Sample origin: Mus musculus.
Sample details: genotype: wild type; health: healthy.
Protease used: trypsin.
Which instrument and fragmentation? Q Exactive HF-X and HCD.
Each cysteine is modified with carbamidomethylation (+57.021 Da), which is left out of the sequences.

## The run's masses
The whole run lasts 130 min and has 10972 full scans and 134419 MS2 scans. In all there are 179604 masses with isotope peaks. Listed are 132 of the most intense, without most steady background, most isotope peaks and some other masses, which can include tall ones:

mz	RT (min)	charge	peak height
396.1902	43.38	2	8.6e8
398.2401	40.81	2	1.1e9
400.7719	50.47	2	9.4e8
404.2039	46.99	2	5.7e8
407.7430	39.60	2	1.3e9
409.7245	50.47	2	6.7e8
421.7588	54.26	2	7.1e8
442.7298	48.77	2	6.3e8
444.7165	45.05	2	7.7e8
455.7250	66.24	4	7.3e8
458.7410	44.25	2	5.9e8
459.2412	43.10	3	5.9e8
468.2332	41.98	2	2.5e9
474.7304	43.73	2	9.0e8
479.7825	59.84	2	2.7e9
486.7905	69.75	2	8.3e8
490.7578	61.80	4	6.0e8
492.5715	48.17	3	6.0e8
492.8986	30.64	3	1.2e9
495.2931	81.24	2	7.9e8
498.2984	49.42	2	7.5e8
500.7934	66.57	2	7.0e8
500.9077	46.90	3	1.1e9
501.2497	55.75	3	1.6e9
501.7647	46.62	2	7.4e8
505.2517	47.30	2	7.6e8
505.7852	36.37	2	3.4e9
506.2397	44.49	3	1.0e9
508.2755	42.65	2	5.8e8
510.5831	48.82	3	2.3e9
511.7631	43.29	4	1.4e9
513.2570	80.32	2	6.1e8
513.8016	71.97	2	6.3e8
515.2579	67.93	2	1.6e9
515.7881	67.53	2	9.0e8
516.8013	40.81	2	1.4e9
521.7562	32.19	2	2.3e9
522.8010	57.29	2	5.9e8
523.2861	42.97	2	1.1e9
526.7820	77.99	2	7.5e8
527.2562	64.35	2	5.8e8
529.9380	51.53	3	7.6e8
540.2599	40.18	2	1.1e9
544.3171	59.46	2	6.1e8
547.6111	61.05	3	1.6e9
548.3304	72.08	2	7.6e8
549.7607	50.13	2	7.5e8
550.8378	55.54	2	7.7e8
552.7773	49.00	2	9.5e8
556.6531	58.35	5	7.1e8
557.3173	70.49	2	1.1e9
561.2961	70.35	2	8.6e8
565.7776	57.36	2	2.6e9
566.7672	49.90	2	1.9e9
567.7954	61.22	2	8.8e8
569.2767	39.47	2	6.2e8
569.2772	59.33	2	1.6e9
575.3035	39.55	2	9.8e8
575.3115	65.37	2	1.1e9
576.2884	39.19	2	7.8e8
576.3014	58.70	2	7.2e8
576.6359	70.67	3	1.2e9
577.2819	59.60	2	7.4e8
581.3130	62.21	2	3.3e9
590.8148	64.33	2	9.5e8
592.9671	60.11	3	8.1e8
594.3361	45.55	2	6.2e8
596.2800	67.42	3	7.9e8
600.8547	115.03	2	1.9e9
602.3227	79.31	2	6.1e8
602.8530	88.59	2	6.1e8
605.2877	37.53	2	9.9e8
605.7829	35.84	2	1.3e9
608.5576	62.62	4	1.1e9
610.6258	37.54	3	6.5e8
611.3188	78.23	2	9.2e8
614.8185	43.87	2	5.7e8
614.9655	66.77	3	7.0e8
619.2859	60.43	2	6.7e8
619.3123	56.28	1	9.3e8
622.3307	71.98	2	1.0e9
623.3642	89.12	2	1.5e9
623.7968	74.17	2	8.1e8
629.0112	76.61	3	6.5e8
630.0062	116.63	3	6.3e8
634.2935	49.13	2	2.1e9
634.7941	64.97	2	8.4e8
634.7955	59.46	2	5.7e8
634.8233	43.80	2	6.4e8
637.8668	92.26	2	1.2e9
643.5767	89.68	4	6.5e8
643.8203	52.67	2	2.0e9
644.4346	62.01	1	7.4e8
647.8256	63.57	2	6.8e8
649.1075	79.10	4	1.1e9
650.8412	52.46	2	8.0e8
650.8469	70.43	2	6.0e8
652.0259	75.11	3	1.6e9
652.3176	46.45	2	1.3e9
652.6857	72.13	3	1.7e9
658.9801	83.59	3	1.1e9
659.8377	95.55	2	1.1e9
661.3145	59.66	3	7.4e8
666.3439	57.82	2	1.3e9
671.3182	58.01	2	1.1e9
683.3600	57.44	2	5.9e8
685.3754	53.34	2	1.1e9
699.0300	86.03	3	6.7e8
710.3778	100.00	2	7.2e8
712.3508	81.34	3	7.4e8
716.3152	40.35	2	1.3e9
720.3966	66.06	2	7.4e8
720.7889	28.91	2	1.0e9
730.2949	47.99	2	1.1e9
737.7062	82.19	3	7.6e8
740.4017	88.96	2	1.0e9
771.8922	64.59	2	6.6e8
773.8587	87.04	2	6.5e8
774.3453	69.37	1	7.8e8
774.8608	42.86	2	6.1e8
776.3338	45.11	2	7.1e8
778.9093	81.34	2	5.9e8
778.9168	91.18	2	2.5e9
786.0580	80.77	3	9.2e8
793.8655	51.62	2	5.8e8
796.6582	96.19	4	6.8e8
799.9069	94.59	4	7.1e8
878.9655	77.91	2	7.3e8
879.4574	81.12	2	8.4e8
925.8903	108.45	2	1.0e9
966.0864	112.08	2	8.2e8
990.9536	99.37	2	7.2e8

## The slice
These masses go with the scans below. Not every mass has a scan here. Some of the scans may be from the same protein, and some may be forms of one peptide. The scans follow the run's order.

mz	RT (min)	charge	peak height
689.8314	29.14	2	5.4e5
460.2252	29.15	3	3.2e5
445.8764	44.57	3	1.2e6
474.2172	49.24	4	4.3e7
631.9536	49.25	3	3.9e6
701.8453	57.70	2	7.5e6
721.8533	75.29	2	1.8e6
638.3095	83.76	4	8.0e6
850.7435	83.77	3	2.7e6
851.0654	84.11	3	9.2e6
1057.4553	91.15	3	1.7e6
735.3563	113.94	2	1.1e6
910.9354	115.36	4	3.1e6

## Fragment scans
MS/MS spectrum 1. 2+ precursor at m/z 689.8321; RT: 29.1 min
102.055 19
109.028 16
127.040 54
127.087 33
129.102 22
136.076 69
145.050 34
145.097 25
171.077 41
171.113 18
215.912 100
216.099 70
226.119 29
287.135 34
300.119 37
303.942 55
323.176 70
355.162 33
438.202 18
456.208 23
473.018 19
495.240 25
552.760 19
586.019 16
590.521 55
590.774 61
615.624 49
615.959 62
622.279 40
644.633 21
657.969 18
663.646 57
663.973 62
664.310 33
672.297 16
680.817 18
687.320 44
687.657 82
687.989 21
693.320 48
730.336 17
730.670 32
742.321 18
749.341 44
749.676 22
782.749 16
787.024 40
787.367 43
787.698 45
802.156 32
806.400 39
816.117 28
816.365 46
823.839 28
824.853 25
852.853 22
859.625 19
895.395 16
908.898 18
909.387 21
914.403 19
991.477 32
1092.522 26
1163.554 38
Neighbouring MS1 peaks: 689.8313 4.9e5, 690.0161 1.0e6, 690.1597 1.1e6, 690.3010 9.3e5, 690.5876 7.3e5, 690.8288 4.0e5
Proposed peptide: SQATGQLASGSESR 0.90
From: Voltage-gated chloride channel TMC4 (Tmc4, Q7TQ65)
Peak annotations:
mz,ion
102.055,imm(E)
216.099,b2
287.135,b3
622.279,y6
680.817,precursor-18^2
693.320,y7
806.400,y8
991.477,y10
1092.522,y11
1163.554,y12

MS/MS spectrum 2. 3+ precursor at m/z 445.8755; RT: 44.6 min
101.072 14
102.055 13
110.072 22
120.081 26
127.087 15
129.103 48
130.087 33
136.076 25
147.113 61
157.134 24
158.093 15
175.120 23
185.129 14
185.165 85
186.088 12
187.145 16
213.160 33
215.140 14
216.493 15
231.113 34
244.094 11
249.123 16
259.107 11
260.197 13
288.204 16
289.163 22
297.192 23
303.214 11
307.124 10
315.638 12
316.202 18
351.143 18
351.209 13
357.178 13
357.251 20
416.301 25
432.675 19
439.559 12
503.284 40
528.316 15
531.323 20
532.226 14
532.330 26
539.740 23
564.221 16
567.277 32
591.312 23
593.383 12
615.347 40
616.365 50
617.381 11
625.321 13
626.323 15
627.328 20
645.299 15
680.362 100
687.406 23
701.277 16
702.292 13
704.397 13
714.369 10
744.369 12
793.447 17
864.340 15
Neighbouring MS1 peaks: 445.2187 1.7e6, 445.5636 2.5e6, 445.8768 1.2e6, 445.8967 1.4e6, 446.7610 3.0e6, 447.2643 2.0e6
Proposed peptide: GSLTLYHCDNR 0.90
From: Polypeptide N-acetylgalactosaminyltransferase 5 (Galnt5, Q8C102)
Peak annotations:
mz,ion
110.072,imm(H)
136.076,imm(Y)
158.093,y1-17
175.120,y1
289.163,y2
351.143,y5^2
432.675,y6^2
539.740,y8^2
564.221,y4
701.277,y5
864.340,y6

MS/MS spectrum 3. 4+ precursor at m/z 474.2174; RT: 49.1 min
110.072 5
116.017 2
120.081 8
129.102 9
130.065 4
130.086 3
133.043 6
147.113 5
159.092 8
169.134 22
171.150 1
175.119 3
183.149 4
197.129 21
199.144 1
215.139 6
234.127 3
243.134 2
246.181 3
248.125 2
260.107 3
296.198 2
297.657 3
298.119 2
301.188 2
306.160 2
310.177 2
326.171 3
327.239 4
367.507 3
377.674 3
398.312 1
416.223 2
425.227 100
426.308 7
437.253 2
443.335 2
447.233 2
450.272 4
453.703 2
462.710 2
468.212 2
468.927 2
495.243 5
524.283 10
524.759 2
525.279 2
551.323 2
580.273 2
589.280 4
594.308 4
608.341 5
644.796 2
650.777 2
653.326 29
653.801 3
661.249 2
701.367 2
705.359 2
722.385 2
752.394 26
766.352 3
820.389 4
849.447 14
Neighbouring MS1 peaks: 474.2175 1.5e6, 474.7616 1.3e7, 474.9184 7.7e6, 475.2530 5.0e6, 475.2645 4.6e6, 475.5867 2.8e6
Proposed peptide: SRNHVCSTWGDFHYK 0.90
From: Mucin-2 (Muc2, Q80Z19)
Peak annotations:
mz,ion
110.072,imm(H)
120.081,imm(F)
129.102,y1-18
130.086,y1-17
133.043,imm(C(cam))
147.113,y1
159.092,imm(W)
248.125,b4^2
297.657,b5^2
310.177,y2
377.674,b6^2
447.233,y3
462.710,b8-18^2
468.212,y7-17^2
495.243,b4
594.308,b5
650.777,b11^2
766.352,y6
Probable co-eluting peptide: VPVESYVR (2+, m/z 474.76): y1 175.119, b2 197.129, b3 296.198, y3 437.253, y4 524.283, y5 653.326, y6 752.394, y7 849.447

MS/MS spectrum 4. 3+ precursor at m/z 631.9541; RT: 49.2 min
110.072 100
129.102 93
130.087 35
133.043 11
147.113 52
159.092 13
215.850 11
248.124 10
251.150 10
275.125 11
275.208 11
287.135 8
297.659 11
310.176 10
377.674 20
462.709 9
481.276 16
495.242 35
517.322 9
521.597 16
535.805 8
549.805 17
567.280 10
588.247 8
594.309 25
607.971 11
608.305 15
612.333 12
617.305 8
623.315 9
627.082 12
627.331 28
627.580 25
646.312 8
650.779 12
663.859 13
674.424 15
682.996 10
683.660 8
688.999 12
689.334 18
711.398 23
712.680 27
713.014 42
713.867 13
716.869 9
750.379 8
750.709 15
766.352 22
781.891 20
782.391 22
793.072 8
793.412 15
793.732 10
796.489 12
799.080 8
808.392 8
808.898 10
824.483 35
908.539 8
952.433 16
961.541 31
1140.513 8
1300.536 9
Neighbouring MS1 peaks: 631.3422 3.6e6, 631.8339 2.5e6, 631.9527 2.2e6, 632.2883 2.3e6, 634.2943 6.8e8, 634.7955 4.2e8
Same neutral mass as scan 3, in a different charge state and at about the same time. Recurring here: that scan's b4^2, b5, b5^2, b6^2, b11^2, y1, y2 and y6.
Proposed peptide: SRNHVCSTWGDFHYK 0.99
From: Mucin-2 (Muc2, Q80Z19)
Peak annotations:
mz,ion
110.072,imm(H)
129.102,y1-18
130.087,y1-17
133.043,imm(C(cam))
147.113,y1
159.092,imm(W)
248.124,b4^2
297.659,b5^2
310.176,y2
377.674,b6^2
462.709,b8-18^2
495.242,b4
594.309,b5
650.779,b11^2
766.352,y6
952.433,y7
1140.513,y9
1300.536,b11

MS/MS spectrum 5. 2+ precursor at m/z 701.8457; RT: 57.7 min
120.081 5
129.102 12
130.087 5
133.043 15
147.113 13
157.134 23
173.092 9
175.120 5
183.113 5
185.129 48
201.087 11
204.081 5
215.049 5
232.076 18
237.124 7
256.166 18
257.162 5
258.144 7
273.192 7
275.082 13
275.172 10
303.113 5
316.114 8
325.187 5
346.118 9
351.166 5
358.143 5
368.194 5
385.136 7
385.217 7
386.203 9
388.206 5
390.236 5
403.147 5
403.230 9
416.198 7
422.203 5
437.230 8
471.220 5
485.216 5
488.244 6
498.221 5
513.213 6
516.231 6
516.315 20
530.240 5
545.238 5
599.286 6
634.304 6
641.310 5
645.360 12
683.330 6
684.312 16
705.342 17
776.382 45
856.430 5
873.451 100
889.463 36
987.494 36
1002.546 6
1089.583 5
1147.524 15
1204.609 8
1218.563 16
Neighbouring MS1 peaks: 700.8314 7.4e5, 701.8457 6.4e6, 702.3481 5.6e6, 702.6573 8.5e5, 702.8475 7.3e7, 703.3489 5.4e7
Proposed peptide: LAACNPMELQQK 0.99
From: Polypeptide N-acetylgalactosaminyltransferase 5 (Galnt5, Q8C102)
Peak annotations:
mz,ion
129.102,y1-18
130.087,y1-17
133.043,imm(C(cam))
147.113,y1
157.134,a2
185.129,b2
204.081,int AC-28
232.076,int AC
256.166,b3
257.162,y2-18
258.144,y2-17
275.082,int CN
275.172,y2
303.113,int AAC
346.118,int ACN
358.143,int PME
385.217,y3-18
386.203,y3-17
403.230,y3
416.198,b4
437.230,y7^2
513.213,b5-17
516.315,y4
530.240,b5
599.286,int PMELQ
645.360,y5
856.430,y7-17
873.451,y7
987.494,y8
1147.524,y9
1218.563,y10

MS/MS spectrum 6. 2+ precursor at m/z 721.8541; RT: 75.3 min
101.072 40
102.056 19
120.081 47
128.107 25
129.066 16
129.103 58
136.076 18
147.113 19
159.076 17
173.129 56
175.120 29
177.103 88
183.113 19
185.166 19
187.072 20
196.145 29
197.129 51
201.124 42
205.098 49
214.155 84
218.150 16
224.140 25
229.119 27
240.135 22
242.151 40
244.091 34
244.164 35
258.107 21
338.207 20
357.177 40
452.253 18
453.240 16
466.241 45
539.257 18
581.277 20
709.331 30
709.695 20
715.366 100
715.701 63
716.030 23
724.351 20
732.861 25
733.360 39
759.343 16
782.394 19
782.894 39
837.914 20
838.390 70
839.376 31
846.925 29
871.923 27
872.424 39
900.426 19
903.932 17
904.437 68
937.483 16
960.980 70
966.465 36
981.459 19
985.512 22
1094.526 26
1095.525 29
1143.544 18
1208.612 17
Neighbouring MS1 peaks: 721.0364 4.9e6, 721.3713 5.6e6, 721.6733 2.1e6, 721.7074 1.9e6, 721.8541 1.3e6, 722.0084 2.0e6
Proposed peptide: ADLDKYMSQFPK 0.90
From: Polypeptide N-acetylgalactosaminyltransferase 5 (Galnt5, Q8C102)
Peak annotations:
mz,ion
101.072,imm(Q)
120.081,imm(F)
129.103,y1-18
136.076,imm(Y)
147.113,y1
159.076,a2
187.072,b2
244.164,y2
900.426,y7
1143.544,y9

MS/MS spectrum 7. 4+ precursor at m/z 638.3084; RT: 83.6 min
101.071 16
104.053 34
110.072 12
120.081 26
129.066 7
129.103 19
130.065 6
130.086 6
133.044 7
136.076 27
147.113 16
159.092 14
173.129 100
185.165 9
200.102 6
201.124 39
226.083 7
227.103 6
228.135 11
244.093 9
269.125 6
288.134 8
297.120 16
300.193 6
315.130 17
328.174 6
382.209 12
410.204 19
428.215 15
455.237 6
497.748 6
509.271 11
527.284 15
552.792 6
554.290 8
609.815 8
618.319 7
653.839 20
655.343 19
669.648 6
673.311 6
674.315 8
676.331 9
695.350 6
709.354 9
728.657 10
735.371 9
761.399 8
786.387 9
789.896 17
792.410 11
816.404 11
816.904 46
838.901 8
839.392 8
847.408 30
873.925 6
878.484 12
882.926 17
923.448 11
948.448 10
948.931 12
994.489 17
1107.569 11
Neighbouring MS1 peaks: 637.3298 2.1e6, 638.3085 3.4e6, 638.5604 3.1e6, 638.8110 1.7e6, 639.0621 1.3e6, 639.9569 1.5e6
Proposed peptide: ENALVQMADGSQAQLAMSHLNGHK 0.99
From: Polypyrimidine tract-binding protein 1 (Ptbp1, P17225)
Peak annotations:
mz,ion
101.071,imm(Q)
104.053,imm(M)
110.072,imm(H)
129.103,y1-18
130.086,y1-17
147.113,y1
200.102,int QA
226.083,b2-18
228.135,int VQ
244.093,b2
297.120,b3-18
315.130,b3
410.204,b4-18
428.215,b4
455.237,y4
497.748,y9^2
509.271,b5-18
527.284,b5
554.290,y10^2
618.319,y11^2
653.839,y12^2
655.343,b6
709.354,y13-17^2
786.387,b7
789.896,y15^2
792.410,y7
838.901,y16-17^2
847.408,y16^2
873.925,y17-18^2
882.926,y17^2
923.448,y8
948.448,y18^2
994.489,y9
1107.569,y10

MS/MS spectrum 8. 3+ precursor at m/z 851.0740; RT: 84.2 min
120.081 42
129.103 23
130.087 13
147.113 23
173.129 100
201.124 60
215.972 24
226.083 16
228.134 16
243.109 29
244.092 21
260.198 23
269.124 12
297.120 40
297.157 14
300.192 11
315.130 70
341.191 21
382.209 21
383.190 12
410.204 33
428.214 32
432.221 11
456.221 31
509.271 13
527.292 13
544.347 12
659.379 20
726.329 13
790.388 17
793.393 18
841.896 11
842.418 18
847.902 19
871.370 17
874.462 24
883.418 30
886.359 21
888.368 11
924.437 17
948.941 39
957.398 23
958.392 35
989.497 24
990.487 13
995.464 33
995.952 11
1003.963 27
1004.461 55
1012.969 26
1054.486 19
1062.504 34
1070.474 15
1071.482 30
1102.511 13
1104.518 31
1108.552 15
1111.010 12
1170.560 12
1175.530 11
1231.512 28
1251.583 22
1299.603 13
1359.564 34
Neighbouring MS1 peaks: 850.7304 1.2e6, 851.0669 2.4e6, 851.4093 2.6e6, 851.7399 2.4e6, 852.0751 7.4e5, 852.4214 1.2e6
Compared with scan 7, this peptide measures about 1.00 Da heavier. Recurring here: scan 7's b2, b3, b4 and y1. Moved by the same mass, divided by the ion's charge: scan 7's y7 to 793.393, y8 to 924.437, y9 to 995.464, y10 to 1108.552, y15^2 to 790.388.
Proposed peptide: ENALVQMADGSQAQLAMSHLN(+0.98)GHK 0.98
From: Polypyrimidine tract-binding protein 1 (Ptbp1, P17225)
Peak annotations:
mz,ion
129.103,y1-18
130.087,y1-17
147.113,y1
226.083,b2-18
228.134,int VQ
244.092,b2
297.120,b3-18
315.130,b3
341.191,y3
410.204,b4-18
428.214,b4
456.221,y4
509.271,b5-18
790.388,y15^2
793.393,y7
847.902,y16^2
883.418,y17^2
924.437,y8
948.941,y18^2
995.464,y9
1003.963,y19-18^2
1004.461,y19-17^2
1012.969,y19^2
1062.504,y20^2
1108.552,y10

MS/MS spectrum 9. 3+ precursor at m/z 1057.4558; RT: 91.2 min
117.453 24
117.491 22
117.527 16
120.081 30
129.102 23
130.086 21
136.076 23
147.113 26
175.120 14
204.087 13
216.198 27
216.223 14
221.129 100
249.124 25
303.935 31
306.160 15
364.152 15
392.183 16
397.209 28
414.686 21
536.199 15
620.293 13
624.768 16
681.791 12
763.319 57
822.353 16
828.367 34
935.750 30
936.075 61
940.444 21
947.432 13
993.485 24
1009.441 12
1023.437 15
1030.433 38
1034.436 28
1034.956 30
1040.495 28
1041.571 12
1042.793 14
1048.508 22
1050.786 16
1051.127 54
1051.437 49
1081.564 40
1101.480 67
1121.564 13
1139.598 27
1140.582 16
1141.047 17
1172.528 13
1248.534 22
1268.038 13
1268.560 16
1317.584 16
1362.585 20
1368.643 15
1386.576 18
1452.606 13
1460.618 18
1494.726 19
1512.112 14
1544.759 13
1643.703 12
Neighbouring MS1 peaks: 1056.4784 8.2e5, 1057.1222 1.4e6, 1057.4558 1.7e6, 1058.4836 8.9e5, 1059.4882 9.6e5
Proposed peptide: TFDGDVYRFPGLCDYNFASDCRDSYK via the M+2 peak 0.99
From: Mucin-2 (Muc2, Q80Z19)
Peak annotations:
mz,ion
120.081,imm(F)
129.102,y1-18
130.086,y1-17
136.076,imm(Y)
147.113,y1
221.129,a2
249.124,b2
364.152,b3
397.209,y3
414.686,y6^2
536.199,b5
624.768,y10^2
681.791,y11^2
763.319,y12^2
822.353,b14^2
828.367,y6
1030.433,y8
1034.436,b17^2
1050.786,precursor-18^3
1051.127,precursor-18^3 iso1
1248.534,y10
1362.585,y11
1368.643,b12
1386.576,b23^2
1460.618,y24^2
1643.703,b14

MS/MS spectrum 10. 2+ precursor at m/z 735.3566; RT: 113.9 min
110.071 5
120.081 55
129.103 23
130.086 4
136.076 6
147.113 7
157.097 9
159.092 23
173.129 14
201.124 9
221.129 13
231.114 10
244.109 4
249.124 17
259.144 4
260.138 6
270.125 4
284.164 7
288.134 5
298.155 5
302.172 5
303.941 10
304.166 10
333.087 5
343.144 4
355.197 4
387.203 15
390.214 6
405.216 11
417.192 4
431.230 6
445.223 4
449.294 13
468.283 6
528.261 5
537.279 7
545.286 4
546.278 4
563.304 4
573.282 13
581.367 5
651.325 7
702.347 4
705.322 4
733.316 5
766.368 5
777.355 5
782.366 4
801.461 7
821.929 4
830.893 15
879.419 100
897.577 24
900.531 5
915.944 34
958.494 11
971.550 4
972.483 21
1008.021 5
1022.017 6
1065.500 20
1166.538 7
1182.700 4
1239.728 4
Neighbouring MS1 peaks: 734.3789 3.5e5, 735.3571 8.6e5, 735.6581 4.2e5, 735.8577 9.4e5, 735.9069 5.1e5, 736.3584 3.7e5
Proposed peptide: GVFTWPMNFGWK 0.99
From: Polypeptide N-acetylgalactosaminyltransferase 5 (Galnt5, Q8C102)
Peak annotations:
mz,ion
120.081,imm(F)
129.103,a2
130.086,y1-17
147.113,y1
157.097,b2
159.092,imm(W)
221.129,int FT-28
231.114,int FT-18
244.109,int GW
249.124,int FT
260.138,int TW-28
270.125,int TW-18
288.134,int TW
304.166,b3
343.144,int PMN
387.203,b4-18
390.214,y3
405.216,b4
537.279,y4
573.282,b5-18
651.325,y5
733.316,int PMNFGW
782.366,y6
879.419,y7
1065.500,y8
1166.538,y9

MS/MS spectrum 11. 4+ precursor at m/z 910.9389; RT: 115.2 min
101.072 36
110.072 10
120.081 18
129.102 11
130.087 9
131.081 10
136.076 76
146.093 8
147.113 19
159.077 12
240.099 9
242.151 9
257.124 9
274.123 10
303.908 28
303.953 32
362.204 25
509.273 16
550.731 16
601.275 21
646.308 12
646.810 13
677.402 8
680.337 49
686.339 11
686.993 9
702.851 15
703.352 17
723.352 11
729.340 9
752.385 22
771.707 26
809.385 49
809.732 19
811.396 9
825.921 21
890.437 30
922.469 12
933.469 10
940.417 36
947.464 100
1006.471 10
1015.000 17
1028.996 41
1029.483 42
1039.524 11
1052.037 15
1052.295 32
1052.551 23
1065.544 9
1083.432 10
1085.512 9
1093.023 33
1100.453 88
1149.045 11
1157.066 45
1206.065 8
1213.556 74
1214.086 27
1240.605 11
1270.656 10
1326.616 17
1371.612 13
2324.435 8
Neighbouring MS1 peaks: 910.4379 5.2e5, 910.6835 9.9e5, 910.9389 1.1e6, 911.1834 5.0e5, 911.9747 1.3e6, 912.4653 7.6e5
Proposed peptide: SASAFHPELVDHIVFENYQQLLCMEGNFSQK via the M+2 peak 0.98
From: Polypeptide N-acetylgalactosaminyltransferase 5 (Galnt5, Q8C102)
Peak annotations:
mz,ion
101.072,imm(Q)
110.072,imm(H)
120.081,imm(F)
129.102,y1-18
130.087,y1-17
131.081,a2
136.076,imm(Y)
147.113,y1
159.077,b2
242.151,int QL
257.124,int QQ
274.123,int LC
362.204,y3
509.273,y4
550.731,y9^2
601.275,b6
646.308,b12^2
646.810,b12^2 iso1
680.337,y6
686.339,b18^3
702.851,b13^2
703.352,b13^2 iso1
752.385,b14^2
771.707,b20^3
809.385,y7
825.921,b15^2
890.437,b16^2
940.417,y8
947.464,b17^2
1028.996,b18^2
1039.524,b10
1083.432,y9-17
1093.023,b19^2
1100.453,y9
1326.616,y11

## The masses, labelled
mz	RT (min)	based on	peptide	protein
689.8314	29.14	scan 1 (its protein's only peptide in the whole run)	SQATGQLASGSESR	Tmc4 (rests on one peptide)
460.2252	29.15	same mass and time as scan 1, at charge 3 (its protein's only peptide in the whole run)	SQATGQLASGSESR	Tmc4 (rests on one peptide)
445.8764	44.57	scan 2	GSLTLYHCDNR	Galnt5
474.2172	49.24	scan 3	SRNHVCSTWGDFHYK	Muc2
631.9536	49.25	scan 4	SRNHVCSTWGDFHYK	Muc2
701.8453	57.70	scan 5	LAACNPMELQQK	Galnt5
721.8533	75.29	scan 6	ADLDKYMSQFPK	Galnt5
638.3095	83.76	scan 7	ENALVQMADGSQAQLAMSHLNGHK	Ptbp1
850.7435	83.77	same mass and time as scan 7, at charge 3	ENALVQMADGSQAQLAMSHLNGHK	Ptbp1
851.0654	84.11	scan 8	ENALVQMADGSQAQLAMSHLN(+0.98)GHK	Ptbp1
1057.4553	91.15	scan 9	TFDGDVYRFPGLCDYNFASDCRDSYK via the M+2 peak	Muc2
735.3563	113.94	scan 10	GVFTWPMNFGWK	Galnt5
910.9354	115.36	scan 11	SASAFHPELVDHIVFENYQQLLCMEGNFSQK via the M+2 peak	Galnt5

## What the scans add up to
- Scans 2, 5, 6, 10 and 11: 5 peptides of Polypeptide N-acetylgalactosaminyltransferase 5 (Galnt5, Q8C102). These scans cover residues 535-546, 626-637, 856-866, 876-906 and 910-921 of its 930 residues.
- Scans 3, 4 and 9: 2 peptides of Mucin-2 (Muc2, Q80Z19). These scans cover residues 29-69 of its 4576 residues.